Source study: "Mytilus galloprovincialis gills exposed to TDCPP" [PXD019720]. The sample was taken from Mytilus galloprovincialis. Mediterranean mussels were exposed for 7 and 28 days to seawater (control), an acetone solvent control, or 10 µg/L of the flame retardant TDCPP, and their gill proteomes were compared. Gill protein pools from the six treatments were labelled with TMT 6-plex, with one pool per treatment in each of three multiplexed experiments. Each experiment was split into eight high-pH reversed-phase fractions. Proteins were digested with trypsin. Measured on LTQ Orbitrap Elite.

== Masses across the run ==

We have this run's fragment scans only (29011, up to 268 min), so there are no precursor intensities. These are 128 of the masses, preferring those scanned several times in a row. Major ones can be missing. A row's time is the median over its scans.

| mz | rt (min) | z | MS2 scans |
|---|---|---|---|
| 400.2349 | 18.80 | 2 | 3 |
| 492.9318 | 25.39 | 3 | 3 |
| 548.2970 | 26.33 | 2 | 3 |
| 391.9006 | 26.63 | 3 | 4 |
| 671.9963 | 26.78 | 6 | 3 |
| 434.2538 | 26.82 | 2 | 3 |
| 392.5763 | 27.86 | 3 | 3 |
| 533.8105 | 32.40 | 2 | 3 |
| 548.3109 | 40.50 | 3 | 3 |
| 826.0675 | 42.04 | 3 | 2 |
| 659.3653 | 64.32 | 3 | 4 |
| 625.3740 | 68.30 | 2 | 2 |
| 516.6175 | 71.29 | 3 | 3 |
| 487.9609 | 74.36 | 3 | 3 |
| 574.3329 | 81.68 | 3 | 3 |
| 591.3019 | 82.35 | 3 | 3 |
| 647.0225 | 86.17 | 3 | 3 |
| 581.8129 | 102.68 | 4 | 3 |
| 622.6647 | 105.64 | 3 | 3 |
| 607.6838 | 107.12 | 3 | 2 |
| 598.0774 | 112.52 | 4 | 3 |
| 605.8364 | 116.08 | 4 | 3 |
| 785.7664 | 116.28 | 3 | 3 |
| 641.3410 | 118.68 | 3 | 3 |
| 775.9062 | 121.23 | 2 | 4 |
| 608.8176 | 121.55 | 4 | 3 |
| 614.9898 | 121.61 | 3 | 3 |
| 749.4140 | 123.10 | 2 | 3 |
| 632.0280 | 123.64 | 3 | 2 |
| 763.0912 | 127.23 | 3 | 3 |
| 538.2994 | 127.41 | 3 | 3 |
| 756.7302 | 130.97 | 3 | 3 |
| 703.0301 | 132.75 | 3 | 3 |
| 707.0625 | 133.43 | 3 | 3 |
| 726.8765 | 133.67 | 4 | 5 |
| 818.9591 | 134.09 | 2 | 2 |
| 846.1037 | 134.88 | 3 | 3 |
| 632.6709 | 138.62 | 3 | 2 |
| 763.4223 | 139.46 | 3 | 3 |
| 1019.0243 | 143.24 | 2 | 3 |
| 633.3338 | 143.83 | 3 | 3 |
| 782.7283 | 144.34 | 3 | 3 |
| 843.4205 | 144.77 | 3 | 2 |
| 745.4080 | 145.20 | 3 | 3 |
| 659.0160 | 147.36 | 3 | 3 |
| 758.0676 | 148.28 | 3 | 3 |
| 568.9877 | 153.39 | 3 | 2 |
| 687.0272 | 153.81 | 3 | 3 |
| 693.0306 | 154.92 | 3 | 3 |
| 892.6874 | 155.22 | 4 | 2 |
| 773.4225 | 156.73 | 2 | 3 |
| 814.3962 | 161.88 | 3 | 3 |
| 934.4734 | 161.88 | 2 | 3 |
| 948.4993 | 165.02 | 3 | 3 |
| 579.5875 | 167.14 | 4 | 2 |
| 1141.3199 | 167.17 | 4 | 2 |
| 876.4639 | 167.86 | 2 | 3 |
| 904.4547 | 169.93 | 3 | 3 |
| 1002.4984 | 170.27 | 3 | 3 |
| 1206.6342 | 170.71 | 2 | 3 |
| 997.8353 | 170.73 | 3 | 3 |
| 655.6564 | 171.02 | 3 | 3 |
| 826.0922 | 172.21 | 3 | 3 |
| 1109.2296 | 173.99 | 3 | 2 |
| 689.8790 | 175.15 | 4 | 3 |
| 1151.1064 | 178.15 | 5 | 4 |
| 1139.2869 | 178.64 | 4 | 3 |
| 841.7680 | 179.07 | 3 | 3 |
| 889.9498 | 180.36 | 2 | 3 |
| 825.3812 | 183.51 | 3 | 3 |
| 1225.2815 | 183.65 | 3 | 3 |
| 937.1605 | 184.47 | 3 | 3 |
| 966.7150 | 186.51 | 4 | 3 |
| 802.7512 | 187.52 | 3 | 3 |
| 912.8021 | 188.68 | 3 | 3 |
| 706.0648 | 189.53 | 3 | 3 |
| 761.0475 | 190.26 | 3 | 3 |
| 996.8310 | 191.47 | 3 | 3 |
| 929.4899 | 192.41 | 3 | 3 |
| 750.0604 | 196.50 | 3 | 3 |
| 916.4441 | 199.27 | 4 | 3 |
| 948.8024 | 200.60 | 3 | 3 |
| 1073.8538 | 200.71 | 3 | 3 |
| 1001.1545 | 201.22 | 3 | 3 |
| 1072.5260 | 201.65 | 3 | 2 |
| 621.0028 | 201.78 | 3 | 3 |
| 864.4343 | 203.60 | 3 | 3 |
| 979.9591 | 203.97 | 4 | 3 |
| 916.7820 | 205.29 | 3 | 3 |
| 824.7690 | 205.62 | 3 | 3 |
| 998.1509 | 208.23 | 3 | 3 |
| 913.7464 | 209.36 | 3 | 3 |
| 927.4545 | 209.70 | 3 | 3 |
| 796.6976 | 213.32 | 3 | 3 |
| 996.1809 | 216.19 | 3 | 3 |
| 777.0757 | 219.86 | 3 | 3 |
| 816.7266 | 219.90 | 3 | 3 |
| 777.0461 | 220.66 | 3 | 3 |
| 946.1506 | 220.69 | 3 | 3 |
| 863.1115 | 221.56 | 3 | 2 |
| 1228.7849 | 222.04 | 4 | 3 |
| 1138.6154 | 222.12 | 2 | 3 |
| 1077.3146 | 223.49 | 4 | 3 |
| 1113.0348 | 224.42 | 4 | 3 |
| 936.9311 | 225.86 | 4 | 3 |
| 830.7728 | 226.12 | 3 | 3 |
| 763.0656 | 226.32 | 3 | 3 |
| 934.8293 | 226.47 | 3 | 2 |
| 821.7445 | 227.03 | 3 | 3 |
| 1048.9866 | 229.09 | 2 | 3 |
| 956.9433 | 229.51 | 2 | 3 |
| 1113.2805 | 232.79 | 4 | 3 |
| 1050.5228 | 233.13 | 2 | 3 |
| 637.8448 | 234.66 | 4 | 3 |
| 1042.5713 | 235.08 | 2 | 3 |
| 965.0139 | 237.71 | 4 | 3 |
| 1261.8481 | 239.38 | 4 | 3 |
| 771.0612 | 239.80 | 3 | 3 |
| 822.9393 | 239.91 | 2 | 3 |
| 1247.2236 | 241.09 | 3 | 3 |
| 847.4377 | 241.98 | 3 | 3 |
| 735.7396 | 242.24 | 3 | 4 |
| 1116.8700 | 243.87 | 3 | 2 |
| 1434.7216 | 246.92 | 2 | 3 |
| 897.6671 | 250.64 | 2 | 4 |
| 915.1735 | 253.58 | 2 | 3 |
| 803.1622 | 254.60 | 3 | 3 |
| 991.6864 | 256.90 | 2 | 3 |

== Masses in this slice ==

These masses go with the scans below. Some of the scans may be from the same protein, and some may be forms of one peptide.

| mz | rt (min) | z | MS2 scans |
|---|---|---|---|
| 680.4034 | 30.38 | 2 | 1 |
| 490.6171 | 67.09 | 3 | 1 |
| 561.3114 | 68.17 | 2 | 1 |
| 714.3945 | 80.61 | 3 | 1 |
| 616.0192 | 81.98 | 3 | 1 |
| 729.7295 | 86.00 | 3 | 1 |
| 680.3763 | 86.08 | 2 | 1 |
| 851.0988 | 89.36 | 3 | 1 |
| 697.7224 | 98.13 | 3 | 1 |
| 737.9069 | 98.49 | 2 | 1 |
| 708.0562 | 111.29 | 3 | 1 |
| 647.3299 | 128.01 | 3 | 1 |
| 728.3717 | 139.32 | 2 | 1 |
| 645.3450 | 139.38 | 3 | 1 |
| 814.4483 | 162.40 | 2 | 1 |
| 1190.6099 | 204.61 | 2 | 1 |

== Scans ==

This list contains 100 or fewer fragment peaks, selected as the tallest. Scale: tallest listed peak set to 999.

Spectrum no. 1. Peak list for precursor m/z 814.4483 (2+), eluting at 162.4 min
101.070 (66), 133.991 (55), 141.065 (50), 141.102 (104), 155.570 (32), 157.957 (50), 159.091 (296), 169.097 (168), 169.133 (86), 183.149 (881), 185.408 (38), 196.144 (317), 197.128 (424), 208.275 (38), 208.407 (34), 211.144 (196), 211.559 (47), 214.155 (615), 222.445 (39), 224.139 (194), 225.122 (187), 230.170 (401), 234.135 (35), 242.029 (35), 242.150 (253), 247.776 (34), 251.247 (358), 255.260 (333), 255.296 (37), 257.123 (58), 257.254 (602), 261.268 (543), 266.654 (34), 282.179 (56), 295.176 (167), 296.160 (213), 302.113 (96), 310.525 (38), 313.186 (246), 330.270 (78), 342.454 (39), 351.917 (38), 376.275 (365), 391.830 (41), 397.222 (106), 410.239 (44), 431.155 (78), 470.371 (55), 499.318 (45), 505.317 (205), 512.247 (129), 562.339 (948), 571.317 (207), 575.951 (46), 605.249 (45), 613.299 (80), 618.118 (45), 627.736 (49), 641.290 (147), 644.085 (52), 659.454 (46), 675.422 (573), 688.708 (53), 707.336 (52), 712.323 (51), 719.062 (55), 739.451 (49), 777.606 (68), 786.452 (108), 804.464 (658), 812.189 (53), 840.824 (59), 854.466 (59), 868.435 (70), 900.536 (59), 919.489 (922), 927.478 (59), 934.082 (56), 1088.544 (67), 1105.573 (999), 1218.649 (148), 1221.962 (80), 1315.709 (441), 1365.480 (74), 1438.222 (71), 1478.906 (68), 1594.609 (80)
Putative peptide: QLAPIWDELGEK[TMT6plex]
Probability correct: 99%
From: Protein disulfide-isomerase (MGAL_10B011470, A0A8B6EJ02)
Identified fragments:
y7: 1105.573
y3: 562.339
y6: 919.489
PI-CO internal: 183.149
y5: 804.464
a2: 214.155
y4: 675.422
y9: 1315.709
cleaved tag: 230.170
y1: 376.275
imm. W: 159.091
b2: 242.150
b3: 313.186
b3-NH3: 296.160
y2: 505.317
PI internal: 211.144
b2-H2O: 224.139
b2-NH3: 225.122
AP internal: 169.097
b3-H2O: 295.176
y8: 1218.649
PIWDE internal: 641.290
PIWD internal: 512.247
y5-H2O: 786.452
PIW internal: 397.222
AP-CO internal: 141.102
WD internal: 302.113
WDE internal: 431.155
y7-NH3: 1088.544
a1: 101.070
LAP internal: 282.179
b4: 410.239

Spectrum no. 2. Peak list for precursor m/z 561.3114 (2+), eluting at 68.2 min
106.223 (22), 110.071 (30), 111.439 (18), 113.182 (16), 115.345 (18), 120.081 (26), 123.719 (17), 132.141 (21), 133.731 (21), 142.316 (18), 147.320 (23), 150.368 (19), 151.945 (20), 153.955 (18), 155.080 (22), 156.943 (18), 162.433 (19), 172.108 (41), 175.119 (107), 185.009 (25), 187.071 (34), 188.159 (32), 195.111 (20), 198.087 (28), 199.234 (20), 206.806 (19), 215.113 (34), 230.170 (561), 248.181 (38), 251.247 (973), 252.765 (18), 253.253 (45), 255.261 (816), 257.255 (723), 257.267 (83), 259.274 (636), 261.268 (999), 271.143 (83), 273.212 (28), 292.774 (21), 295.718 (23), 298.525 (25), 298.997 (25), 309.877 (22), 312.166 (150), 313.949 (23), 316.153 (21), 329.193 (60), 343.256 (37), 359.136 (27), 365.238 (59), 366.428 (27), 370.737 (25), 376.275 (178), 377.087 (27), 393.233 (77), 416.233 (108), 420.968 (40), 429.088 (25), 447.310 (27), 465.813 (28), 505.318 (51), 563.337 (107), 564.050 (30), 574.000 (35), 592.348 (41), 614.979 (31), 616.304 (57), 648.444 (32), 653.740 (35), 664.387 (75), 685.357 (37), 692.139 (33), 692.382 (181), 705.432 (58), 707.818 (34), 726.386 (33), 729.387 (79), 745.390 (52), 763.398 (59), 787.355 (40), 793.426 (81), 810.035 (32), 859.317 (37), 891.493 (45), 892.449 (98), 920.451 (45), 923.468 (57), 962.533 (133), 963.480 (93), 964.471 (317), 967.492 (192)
Putative peptide: [TMT6plex]-YIGETPGR
Probability correct: 90%
From: Heparan sulfate proteoglycan 2 (Perlecan) (MGAL_10B066868, A0A8B6E7A6)
Identified fragments:
cleaved tag: 230.170
b4: 692.382
y3-NH3: 312.166
y1: 175.119
b3: 563.337
y5-H2O²⁺: 271.143
b5: 793.426
y7: 729.387
b1: 393.233
a4: 664.387
y3: 329.193
a1: 365.238
y6: 616.304
y2-NH3: 215.113

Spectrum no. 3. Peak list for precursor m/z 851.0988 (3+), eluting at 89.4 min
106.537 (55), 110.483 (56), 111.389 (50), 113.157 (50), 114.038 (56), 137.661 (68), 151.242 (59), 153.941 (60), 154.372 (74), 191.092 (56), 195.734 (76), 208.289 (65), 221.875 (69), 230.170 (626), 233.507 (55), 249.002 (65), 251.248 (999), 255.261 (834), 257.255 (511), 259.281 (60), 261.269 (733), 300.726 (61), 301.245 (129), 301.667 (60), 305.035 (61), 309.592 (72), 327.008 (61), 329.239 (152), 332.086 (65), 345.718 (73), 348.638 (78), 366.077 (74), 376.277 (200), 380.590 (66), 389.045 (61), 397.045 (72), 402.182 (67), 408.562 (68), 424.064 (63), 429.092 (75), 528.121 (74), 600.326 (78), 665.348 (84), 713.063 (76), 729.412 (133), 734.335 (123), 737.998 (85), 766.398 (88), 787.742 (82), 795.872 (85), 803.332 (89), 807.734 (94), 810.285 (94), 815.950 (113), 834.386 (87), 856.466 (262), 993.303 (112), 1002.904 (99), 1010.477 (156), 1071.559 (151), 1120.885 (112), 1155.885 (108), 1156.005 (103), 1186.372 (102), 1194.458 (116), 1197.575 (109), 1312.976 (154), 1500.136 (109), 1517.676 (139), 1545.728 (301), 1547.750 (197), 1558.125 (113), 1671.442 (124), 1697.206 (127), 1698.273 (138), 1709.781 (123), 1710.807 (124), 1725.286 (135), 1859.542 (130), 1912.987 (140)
Putative peptide: [TMT6plex]-VQTGNINDLSDDQRTEC[Carbamidomethyl]K[TMT6plex]
Probability correct: 85%
From: phenylalanine--tRNA ligase (MGAL_10B027960, A0A8B6EBF2)
Identified fragments:
cleaved tag: 230.170
y1: 376.277
b1: 329.239
b8: 1071.559
b5: 729.412
a1: 301.245
y12: 1709.781
y4: 766.398
y3: 665.348

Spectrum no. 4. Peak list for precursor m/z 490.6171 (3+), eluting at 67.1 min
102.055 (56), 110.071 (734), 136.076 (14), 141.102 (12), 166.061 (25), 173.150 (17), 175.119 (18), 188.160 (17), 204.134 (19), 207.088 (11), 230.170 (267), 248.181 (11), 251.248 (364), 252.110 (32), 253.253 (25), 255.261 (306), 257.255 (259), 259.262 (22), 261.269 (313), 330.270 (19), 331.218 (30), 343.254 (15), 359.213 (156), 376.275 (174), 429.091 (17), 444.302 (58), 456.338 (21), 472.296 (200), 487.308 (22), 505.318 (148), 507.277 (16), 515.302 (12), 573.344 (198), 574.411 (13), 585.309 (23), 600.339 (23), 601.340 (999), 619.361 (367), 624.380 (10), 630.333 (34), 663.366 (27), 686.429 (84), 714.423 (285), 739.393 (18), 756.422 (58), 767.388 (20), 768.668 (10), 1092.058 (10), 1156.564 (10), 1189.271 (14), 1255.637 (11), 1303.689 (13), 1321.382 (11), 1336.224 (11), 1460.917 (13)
Putative peptide: [TMT6plex]-ELEIHNEK[TMT6plex]
Probability correct: 99%
From: Trichohyalin-plectin-homology domain-containing protein (MGAL_10B032297, A0A8B6CA14)
Identified fragments:
b3: 601.340
imm. H: 110.071
y3: 619.361
b4: 714.423
cleaved tag: 230.170
b2: 472.296
a3: 573.344
y1: 376.275
b1: 359.213
y2: 505.318
a4: 686.429
a2: 444.302
y4: 756.422
imm. E: 102.055
HN internal: 252.110
a1: 331.218
y2-H2O: 487.308
y4-NH3: 739.393

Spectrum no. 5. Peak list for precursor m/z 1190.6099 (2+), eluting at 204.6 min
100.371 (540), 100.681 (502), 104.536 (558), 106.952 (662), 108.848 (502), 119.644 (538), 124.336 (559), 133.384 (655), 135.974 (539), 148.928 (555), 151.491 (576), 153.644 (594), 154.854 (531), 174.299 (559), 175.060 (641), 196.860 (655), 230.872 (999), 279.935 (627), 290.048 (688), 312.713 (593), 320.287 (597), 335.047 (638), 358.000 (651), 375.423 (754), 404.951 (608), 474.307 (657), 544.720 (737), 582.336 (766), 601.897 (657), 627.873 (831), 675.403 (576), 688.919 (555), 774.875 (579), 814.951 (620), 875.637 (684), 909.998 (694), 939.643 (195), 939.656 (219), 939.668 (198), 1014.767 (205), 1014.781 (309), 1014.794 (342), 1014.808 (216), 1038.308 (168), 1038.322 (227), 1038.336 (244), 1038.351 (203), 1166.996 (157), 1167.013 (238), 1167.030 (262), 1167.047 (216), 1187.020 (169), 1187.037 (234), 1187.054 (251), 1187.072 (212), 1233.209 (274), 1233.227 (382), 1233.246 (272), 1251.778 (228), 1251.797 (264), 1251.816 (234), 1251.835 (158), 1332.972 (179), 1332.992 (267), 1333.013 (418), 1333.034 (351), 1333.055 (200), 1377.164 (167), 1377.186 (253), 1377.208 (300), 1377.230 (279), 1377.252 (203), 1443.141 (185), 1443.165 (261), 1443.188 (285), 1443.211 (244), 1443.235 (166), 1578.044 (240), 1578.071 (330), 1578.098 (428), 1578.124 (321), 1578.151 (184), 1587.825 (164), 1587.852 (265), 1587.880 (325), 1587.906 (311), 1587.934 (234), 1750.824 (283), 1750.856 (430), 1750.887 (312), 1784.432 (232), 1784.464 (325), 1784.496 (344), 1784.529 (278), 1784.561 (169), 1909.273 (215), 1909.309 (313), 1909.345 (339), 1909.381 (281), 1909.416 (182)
Putative peptide: unidentified

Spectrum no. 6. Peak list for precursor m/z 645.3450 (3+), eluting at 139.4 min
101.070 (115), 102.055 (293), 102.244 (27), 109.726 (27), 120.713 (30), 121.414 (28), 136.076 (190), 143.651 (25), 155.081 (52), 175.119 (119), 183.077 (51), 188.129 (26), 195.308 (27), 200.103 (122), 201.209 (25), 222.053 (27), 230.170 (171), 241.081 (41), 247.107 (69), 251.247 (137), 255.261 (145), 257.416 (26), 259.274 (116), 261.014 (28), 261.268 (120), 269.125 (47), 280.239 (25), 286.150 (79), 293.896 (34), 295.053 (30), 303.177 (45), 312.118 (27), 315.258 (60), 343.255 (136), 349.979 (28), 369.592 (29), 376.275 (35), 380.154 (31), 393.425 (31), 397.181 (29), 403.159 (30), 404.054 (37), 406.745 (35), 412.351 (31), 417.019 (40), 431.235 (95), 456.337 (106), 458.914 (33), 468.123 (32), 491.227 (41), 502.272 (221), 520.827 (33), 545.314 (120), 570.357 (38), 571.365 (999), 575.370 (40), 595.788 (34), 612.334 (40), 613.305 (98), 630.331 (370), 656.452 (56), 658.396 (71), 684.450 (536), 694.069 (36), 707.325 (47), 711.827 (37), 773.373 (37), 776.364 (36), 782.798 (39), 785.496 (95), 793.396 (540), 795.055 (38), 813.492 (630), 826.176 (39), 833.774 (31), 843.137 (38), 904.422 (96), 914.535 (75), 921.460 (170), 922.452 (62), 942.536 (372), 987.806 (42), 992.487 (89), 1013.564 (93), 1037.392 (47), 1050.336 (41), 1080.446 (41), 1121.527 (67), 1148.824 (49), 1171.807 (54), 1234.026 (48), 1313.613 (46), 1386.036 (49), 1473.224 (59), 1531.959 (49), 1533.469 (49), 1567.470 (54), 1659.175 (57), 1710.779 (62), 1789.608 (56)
Putative peptide: [TMT6plex]-LIDLEEAQYQAQQR
Probability correct: 99%
From: Trichohyalin-plectin-homology domain-containing protein (MGAL_10B032297, A0A8B6CA14)
Identified fragments:
b3: 571.365
b5: 813.492
y6: 793.396
b4: 684.450
b6: 942.536
y5: 630.331
imm. E: 102.055
y4: 502.272
imm. Y: 136.076
cleaved tag: 230.170
y7: 921.460
b1: 343.255
AQ internal: 200.103
y1: 175.119
imm. Q: 101.070
b2: 456.337
y5-NH3: 613.305
y7-NH3: 904.422
a5: 785.496
y3: 431.235
b7: 1013.564
y8: 992.487
y2-NH3: 286.150
a6: 914.535
y9: 1121.527
a1: 315.258
a4: 656.452
y2: 303.177
AQYQ internal: 491.227
y6-NH3: 776.364

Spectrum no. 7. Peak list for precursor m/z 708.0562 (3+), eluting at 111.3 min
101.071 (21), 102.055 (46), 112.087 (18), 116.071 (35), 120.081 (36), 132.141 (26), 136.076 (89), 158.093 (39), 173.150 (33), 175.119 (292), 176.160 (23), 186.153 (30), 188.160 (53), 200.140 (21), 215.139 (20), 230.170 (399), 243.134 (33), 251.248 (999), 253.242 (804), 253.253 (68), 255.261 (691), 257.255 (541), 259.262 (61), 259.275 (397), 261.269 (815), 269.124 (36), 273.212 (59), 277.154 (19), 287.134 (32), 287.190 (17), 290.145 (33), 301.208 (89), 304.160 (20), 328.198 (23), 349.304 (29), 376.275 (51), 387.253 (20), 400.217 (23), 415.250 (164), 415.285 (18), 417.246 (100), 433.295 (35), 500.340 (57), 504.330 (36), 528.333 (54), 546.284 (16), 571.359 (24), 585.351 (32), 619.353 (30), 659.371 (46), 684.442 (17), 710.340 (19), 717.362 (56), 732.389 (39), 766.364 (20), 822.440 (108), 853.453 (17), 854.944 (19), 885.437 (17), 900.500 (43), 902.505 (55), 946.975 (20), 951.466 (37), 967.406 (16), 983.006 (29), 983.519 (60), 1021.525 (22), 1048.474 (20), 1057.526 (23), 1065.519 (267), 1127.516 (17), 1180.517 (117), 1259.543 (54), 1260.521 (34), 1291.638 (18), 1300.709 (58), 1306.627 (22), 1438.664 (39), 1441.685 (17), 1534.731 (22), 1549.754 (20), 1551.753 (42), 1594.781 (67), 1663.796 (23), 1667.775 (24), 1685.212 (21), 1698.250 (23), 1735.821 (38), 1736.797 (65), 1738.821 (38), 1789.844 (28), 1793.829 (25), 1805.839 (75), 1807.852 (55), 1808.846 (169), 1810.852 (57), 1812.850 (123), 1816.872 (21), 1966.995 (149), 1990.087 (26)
Putative peptide: [TMT6plex]-ANIGK[TMT6plex]DNEYLELER
Probability correct: 99%
From: Trichohyalin-plectin-homology domain-containing protein (MGAL_10B032297, A0A8B6CA14)
Identified fragments:
cleaved tag: 230.170
y1: 175.119
y8: 1065.519
b2: 415.250
y6: 822.440
y3: 417.246
imm. Y: 136.076
b1: 301.208
a1: 273.212
b8: 1300.709
a3: 500.340
b3: 528.333
imm. E: 102.055
y5: 659.371
y1-NH3: 158.093
b9²⁺: 732.389
y7: 951.466
b4: 585.351
y2-NH3: 287.134
y3-NH3: 400.217
a2: 387.253
y2: 304.160
imm. R-NH3: 112.087
b11²⁺: 853.453
y4: 546.284

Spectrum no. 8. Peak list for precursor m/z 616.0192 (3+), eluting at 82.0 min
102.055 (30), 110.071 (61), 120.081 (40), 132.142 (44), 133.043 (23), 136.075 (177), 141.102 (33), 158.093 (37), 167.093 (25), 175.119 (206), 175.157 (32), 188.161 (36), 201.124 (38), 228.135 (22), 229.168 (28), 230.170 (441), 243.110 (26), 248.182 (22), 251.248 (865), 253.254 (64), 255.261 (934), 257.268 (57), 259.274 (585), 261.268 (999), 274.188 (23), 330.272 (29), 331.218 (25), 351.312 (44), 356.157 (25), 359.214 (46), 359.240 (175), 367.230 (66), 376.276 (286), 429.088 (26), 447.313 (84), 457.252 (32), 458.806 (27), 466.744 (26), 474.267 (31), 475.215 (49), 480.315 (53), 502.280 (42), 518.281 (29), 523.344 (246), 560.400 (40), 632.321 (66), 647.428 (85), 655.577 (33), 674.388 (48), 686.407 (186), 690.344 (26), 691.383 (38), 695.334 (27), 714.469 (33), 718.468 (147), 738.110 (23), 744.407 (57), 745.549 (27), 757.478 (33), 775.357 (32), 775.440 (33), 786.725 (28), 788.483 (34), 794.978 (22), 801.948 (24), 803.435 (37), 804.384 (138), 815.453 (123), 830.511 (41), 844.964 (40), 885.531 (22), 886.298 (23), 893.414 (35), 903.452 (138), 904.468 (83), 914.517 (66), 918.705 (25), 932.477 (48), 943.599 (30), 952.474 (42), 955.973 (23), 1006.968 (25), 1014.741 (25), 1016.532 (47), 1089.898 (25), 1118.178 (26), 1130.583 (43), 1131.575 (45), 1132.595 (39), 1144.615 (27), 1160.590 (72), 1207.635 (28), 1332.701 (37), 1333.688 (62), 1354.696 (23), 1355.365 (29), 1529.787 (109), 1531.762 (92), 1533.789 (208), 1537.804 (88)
Putative peptide: [TMT6plex]-EK[TMT6plex]NIVNSEDLAR
Probability correct: 90%
From: phenylalanine--tRNA ligase (MGAL_10B027960, A0A8B6EBF2)
Identified fragments:
cleaved tag: 230.170
y1: 175.119
y3: 359.240
y7: 804.384
y8: 903.452
b9²⁺: 744.407
y9: 1016.532
b1: 359.214
y10: 1130.583
b3: 830.511
y1-NH3: 158.093
y4: 474.267
imm. E: 102.055
b4: 943.599
y6: 690.344
a1: 331.218

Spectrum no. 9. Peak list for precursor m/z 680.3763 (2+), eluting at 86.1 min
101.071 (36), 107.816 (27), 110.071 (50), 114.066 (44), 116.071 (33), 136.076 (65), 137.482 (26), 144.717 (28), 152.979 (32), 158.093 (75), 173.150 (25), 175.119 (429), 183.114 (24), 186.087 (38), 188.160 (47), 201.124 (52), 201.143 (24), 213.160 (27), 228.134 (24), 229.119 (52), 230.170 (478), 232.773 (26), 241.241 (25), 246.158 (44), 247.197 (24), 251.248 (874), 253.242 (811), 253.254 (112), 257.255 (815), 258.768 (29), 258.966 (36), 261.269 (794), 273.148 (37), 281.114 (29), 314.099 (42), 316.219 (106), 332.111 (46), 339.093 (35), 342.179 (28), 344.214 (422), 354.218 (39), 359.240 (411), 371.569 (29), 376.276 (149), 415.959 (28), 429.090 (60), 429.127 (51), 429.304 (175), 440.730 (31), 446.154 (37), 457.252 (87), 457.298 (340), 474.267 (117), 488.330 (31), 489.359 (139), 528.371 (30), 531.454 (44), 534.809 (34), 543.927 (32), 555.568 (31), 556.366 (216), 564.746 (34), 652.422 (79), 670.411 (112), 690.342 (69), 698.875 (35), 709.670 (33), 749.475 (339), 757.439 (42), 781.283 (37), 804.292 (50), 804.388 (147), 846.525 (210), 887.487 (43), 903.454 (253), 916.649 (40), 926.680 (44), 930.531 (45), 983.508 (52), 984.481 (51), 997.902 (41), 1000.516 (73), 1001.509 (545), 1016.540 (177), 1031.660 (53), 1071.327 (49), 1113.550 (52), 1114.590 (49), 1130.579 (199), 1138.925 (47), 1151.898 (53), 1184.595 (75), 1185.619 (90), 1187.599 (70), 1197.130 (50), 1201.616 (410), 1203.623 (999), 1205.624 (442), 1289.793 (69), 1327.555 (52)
Compared with scan 8, the neutral mass is about 486.30 Da lighter. Recurring here: scan 8's y1, y3, y4, y6, y7, y8 and y9. Moved by the same mass: scan 8's b3 to 344.214 (b1 here), b4 to 457.298 (b2 here).
Putative peptide: [TMT6plex]-NIVNSEDLAR
Probability correct: 99%
From: phenylalanine--tRNA ligase (MGAL_10B027960, A0A8B6EBF2)
Identified fragments:
b7: 1001.509
cleaved tag: 230.170
y1: 175.119
b1: 344.214
y3: 359.240
b2: 457.298
y8: 903.454
b3: 556.366
y9: 1016.540
a2: 429.304
y7: 804.388
y4: 474.267
b4: 670.411
a1: 316.219
y1-NH3: 158.093
y6: 690.342
b7-H2O: 983.508
b7-NH3: 984.481
b8: 1114.590
SED internal: 332.111
y2: 246.158
SED-H2O internal: 314.099
b5: 757.439
NSED internal: 446.154
a3: 528.371

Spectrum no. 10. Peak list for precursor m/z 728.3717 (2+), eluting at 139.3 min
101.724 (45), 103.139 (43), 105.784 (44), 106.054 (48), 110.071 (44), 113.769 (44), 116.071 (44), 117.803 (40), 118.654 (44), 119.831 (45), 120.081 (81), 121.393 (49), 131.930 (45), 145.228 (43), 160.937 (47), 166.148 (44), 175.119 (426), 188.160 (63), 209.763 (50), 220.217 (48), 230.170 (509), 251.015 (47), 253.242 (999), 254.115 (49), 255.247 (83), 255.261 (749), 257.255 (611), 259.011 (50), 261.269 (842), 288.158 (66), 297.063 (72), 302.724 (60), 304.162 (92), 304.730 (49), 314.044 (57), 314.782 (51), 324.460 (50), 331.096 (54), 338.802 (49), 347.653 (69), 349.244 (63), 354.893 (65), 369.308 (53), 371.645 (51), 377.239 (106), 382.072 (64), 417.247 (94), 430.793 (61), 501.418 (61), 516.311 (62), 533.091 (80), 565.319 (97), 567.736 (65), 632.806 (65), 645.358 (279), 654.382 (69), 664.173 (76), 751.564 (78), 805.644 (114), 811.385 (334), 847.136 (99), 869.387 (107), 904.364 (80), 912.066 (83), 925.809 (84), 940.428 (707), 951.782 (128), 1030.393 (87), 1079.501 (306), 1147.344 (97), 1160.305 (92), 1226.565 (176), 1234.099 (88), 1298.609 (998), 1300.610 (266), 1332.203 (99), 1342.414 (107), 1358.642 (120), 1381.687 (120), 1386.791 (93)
Putative peptide: [TMT6plex]-FSTMDEVLER
Probability correct: 99%
From: Omega-crystallin (MGAL_10B070892, A0A8B6GTS1)
Identified fragments:
b6: 940.428
cleaved tag: 230.170
y1: 175.119
b5: 811.385
y9: 1079.501
y5: 645.358
b1: 377.239
b3: 565.319
y3: 417.247
y2: 304.162
imm. F: 120.081
a1: 349.244
y4: 516.311

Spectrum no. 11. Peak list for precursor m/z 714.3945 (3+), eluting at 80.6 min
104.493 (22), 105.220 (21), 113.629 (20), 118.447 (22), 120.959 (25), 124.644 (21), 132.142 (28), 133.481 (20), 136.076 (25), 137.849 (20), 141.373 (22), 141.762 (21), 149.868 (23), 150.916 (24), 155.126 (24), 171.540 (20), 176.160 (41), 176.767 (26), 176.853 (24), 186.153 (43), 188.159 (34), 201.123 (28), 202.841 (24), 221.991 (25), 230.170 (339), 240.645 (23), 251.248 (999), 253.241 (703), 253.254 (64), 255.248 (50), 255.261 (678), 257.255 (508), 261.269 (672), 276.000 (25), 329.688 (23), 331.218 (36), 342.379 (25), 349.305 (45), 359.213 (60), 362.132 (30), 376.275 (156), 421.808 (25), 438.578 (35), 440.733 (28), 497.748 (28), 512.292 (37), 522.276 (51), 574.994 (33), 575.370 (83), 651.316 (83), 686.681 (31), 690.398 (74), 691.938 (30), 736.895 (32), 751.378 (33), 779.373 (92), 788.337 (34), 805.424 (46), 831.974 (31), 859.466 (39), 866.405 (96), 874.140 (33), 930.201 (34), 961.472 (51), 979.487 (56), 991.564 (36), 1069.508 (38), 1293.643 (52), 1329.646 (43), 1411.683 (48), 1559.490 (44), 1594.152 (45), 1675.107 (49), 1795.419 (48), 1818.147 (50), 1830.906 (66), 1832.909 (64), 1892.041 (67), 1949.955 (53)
Putative peptide: [TMT6plex]-EYEQSIK[TMT6plex]DDQAK[TMT6plex]
Probability correct: 90%
From: Trichohyalin-plectin-homology domain-containing protein (MGAL_10B032297, A0A8B6CA14)
Identified fragments:
cleaved tag: 230.170
y1: 376.275
b5: 866.405
b4: 779.373
y3: 575.370
b3: 651.316
y4: 690.398
b1: 359.213
b6: 979.487
b2: 522.276
b6-H2O: 961.472
y5: 805.424
a1: 331.218
a4: 751.378
imm. Y: 136.076

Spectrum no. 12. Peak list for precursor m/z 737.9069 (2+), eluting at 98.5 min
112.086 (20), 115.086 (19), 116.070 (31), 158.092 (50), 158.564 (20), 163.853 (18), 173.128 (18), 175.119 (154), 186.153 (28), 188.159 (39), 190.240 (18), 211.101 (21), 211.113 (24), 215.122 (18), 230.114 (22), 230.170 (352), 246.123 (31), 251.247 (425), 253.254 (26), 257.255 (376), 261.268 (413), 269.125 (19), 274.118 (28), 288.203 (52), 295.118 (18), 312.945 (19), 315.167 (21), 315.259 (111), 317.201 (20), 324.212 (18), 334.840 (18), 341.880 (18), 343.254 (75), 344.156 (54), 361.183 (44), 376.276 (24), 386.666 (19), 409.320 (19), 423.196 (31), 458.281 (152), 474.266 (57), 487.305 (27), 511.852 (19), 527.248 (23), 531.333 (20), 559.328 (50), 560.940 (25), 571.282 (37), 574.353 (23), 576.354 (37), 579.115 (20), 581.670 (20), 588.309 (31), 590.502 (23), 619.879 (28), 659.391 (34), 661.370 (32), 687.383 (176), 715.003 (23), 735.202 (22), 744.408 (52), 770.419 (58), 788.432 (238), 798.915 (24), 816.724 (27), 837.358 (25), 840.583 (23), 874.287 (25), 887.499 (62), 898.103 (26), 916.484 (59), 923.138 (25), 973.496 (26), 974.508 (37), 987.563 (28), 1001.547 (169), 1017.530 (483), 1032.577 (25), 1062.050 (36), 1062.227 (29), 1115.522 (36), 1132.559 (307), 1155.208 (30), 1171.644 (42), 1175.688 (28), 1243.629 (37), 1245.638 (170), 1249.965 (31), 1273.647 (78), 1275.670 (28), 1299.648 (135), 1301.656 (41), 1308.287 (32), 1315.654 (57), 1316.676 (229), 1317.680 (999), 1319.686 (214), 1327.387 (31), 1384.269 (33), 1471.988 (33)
Putative peptide: [TMT6plex]-IDTQTVNIGER
Probability correct: 99%
From: Heparan sulfate proteoglycan 2 (Perlecan) (MGAL_10B066868, A0A8B6E7A6)
Identified fragments:
y9: 1017.530
cleaved tag: 230.170
y10: 1132.559
b5: 788.432
b4: 687.383
b7: 1001.547
y1: 175.119
b2: 458.281
a1: 315.259
b1: 343.254
b6: 887.499
y8: 916.484
b5-H2O: 770.419
y4: 474.266
y3-NH3: 344.156
y1-NH3: 158.092
b3: 559.328
y3: 361.183
b9: 1171.644
y5-NH3: 571.282
y10-NH3: 1115.522
a4: 659.391
y5: 588.309
TVN internal: 315.167
imm. R-NH3: 112.086
a3: 531.333

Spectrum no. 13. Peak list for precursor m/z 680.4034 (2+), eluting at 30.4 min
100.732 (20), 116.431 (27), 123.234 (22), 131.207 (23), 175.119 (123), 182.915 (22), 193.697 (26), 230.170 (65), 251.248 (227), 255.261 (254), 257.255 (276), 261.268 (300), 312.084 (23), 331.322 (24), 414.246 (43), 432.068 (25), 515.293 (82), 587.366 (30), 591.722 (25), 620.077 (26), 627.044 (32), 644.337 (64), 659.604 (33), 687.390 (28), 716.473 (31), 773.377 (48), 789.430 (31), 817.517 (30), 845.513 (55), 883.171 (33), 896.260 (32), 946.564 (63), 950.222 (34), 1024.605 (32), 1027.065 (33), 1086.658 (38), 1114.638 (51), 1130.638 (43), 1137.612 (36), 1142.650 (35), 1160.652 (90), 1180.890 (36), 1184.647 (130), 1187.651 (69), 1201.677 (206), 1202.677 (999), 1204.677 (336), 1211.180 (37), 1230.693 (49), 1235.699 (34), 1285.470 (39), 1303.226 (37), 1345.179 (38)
Putative peptide: [TMT6plex]-K[TMT6plex]EETPAAR
Probability correct: 90%
From: Protein disulfide-isomerase (MGAL_10B011470, A0A8B6EJ02)
Identified fragments:
y1: 175.119
y5: 515.293
cleaved tag: 230.170
y6: 644.337
b4: 946.564
b3: 845.513
y7: 773.377
y4: 414.246
b2: 716.473
a3: 817.517

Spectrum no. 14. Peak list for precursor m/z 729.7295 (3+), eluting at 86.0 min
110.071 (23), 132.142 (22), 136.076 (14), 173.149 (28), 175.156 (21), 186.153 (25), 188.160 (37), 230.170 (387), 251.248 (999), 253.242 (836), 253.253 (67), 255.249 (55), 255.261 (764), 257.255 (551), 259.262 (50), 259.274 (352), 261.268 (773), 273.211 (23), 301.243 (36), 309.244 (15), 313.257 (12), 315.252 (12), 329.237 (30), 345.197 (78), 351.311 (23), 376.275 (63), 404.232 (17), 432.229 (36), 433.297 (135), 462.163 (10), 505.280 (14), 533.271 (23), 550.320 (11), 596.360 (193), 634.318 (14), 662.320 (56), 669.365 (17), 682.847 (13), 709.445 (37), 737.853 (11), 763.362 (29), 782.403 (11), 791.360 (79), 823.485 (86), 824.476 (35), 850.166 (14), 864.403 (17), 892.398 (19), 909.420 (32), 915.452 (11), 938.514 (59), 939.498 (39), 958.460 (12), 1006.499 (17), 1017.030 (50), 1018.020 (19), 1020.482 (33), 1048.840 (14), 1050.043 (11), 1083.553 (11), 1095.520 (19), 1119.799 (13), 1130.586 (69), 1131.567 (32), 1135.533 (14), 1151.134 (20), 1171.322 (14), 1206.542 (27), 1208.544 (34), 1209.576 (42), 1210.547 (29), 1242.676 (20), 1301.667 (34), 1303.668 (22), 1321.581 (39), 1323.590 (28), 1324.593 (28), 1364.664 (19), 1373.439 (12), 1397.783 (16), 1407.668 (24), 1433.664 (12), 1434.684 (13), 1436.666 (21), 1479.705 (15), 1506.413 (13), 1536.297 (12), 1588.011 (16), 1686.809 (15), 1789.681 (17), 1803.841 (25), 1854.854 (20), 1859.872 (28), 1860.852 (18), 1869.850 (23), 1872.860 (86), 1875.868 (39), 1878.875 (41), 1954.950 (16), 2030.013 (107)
Putative peptide: [TMT6plex]-DSTEETK[TMT6plex]DNIYGK[TMT6plex]
Probability correct: 90%
From: Trichohyalin-plectin-homology domain-containing protein (MGAL_10B032297, A0A8B6CA14)
Identified fragments:
cleaved tag: 230.170
y3: 596.360
y2: 433.297
y5: 823.485
b5: 791.360
b1: 345.197
y1: 376.275
y6: 938.514
b4: 662.320
y4: 709.445
b2: 432.229
a5: 763.362
b3: 533.271
a2: 404.232
a3: 505.280
imm. Y: 136.076
b8²⁺: 682.847

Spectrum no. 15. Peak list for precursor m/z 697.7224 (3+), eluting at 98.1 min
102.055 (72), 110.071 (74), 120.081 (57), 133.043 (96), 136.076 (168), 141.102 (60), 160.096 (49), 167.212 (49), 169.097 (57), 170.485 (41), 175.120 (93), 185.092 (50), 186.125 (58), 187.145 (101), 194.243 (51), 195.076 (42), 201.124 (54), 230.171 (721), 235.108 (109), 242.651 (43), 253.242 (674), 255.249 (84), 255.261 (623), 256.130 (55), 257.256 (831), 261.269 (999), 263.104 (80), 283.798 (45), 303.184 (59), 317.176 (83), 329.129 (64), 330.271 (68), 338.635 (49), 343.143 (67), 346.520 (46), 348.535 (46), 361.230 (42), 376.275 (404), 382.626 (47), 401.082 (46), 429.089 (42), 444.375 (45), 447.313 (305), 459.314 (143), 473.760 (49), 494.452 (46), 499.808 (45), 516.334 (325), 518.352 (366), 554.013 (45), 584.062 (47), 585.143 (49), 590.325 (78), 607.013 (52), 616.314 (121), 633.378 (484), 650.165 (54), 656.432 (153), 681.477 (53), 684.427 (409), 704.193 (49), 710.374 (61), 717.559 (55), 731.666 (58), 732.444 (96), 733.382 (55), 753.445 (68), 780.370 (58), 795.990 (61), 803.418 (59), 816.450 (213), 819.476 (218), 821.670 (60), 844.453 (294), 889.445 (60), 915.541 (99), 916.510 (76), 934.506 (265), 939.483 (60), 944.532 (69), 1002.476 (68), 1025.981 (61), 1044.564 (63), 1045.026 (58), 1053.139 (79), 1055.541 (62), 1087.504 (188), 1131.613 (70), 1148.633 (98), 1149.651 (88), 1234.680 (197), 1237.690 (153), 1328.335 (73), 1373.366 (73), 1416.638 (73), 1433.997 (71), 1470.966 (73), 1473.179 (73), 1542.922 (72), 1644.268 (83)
Putative peptide: K[TMT6plex]TGPAC[Carbamidomethyl]VTLDSVDAAK[TMT6plex]
Probability correct: 99%
From: Protein disulfide-isomerase (MGAL_10B011470, A0A8B6EJ02)
Identified fragments:
cleaved tag: 230.171
y4: 633.378
b5: 684.427
y1: 376.275
y3: 518.352
b3: 516.334
y2: 447.313
b6: 844.453
y7: 934.506
y6: 819.476
a5: 656.432
b2: 459.314
y9: 1148.633
y5: 732.444
imm. C(cam): 133.043
y9-NH3: 1131.613
a1: 330.271
PAC[Carbamidomethyl] internal: 329.129
b8: 1044.564
TGP internal: 256.130

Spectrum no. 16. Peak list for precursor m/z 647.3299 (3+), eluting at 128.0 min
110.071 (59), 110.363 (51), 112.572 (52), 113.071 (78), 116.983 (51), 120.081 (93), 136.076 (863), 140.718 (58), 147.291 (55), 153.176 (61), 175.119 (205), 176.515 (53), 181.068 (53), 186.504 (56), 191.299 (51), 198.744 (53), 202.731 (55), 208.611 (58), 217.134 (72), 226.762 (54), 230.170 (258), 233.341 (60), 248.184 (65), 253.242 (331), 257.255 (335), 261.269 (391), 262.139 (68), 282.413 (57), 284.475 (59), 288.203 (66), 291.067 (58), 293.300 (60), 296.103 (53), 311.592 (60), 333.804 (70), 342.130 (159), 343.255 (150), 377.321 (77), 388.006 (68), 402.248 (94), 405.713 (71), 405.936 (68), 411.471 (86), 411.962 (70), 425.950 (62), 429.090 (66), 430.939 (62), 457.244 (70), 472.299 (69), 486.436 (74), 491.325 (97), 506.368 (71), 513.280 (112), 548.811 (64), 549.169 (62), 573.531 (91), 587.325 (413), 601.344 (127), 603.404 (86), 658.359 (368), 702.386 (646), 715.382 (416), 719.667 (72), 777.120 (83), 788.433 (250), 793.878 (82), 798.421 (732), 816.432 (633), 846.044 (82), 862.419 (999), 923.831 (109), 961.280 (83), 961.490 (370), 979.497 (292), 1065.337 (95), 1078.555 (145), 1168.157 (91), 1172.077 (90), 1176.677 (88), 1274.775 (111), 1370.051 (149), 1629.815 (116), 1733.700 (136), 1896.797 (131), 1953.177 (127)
Putative peptide: [TMT6plex]-IEDAGTYVC[Carbamidomethyl]TAQNLR
Probability correct: 99%
From: Heparan sulfate proteoglycan 2 (Perlecan) (MGAL_10B066868, A0A8B6E7A6)
Identified fragments:
y7: 862.419
imm. Y: 136.076
b6-H2O: 798.421
y6: 702.386
b6: 816.432
b5: 715.382
b3: 587.325
y8: 961.490
b4: 658.359
b7: 979.497
cleaved tag: 230.170
a6: 788.433
y1: 175.119
b1: 343.255
b8: 1078.555
y5: 601.344
y4-NH3: 513.280
y3: 402.248
b2: 472.299
y2: 288.203

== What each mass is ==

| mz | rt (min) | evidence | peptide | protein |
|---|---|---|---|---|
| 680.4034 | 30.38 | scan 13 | [TMT6plex]-K[TMT6plex]EETPAAR | Protein disulfide-isomerase (A0A8B6EJ02) |
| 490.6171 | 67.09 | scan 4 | [TMT6plex]-ELEIHNEK[TMT6plex] | Trichohyalin-plectin-homology domain-containing protein (A0A8B6CA14) |
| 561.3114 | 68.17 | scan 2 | [TMT6plex]-YIGETPGR | Heparan sulfate proteoglycan 2 (Perlecan) (A0A8B6E7A6) |
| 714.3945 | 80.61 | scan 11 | [TMT6plex]-EYEQSIK[TMT6plex]DDQAK[TMT6plex] | Trichohyalin-plectin-homology domain-containing protein (A0A8B6CA14) |
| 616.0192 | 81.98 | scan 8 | [TMT6plex]-EK[TMT6plex]NIVNSEDLAR | phenylalanine--tRNA ligase (A0A8B6EBF2) |
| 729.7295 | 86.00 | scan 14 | [TMT6plex]-DSTEETK[TMT6plex]DNIYGK[TMT6plex] | Trichohyalin-plectin-homology domain-containing protein (A0A8B6CA14) |
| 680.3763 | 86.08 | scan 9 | [TMT6plex]-NIVNSEDLAR | phenylalanine--tRNA ligase (A0A8B6EBF2) |
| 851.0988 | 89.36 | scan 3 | [TMT6plex]-VQTGNINDLSDDQRTEC[Carbamidomethyl]K[TMT6plex] | phenylalanine--tRNA ligase (A0A8B6EBF2) |
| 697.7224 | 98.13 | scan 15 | K[TMT6plex]TGPAC[Carbamidomethyl]VTLDSVDAAK[TMT6plex] | Protein disulfide-isomerase (A0A8B6EJ02) |
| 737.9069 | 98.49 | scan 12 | [TMT6plex]-IDTQTVNIGER | Heparan sulfate proteoglycan 2 (Perlecan) (A0A8B6E7A6) |
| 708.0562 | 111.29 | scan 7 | [TMT6plex]-ANIGK[TMT6plex]DNEYLELER | Trichohyalin-plectin-homology domain-containing protein (A0A8B6CA14) |
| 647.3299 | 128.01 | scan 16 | [TMT6plex]-IEDAGTYVC[Carbamidomethyl]TAQNLR | Heparan sulfate proteoglycan 2 (Perlecan) (A0A8B6E7A6) |
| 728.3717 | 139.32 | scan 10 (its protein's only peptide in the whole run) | [TMT6plex]-FSTMDEVLER | Omega-crystallin (A0A8B6GTS1) (rests on one peptide) |
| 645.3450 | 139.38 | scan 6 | [TMT6plex]-LIDLEEAQYQAQQR | Trichohyalin-plectin-homology domain-containing protein (A0A8B6CA14) |
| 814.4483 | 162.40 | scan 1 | QLAPIWDELGEK[TMT6plex] | Protein disulfide-isomerase (A0A8B6EJ02) |
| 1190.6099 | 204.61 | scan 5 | not assigned | - |

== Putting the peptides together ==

- Scans 1, 13 and 15: 3 peptides of Protein disulfide-isomerase (MGAL_10B011470, A0A8B6EJ02). These scans cover residues 128-143, 305-312 and 398-409 of its 497 residues.
- Scans 2, 12 and 16: 3 peptides of Heparan sulfate proteoglycan 2 (Perlecan) (MGAL_10B066868, A0A8B6E7A6). These scans cover residues 807-817, 859-873 and 1086-1093 of its 1704 residues.
- Scans 3, 8 and 9: 3 peptides of phenylalanine--tRNA ligase (MGAL_10B027960, A0A8B6EBF2). These scans cover residues 14-25 and 137-154 of its 496 residues.
- Scans 4, 6, 7, 11 and 14: 5 peptides of Trichohyalin-plectin-homology domain-containing protein (MGAL_10B032297, A0A8B6CA14). These scans cover residues 112-125, 172-185, 187-198, 310-317 and 529-541 of its 552 residues.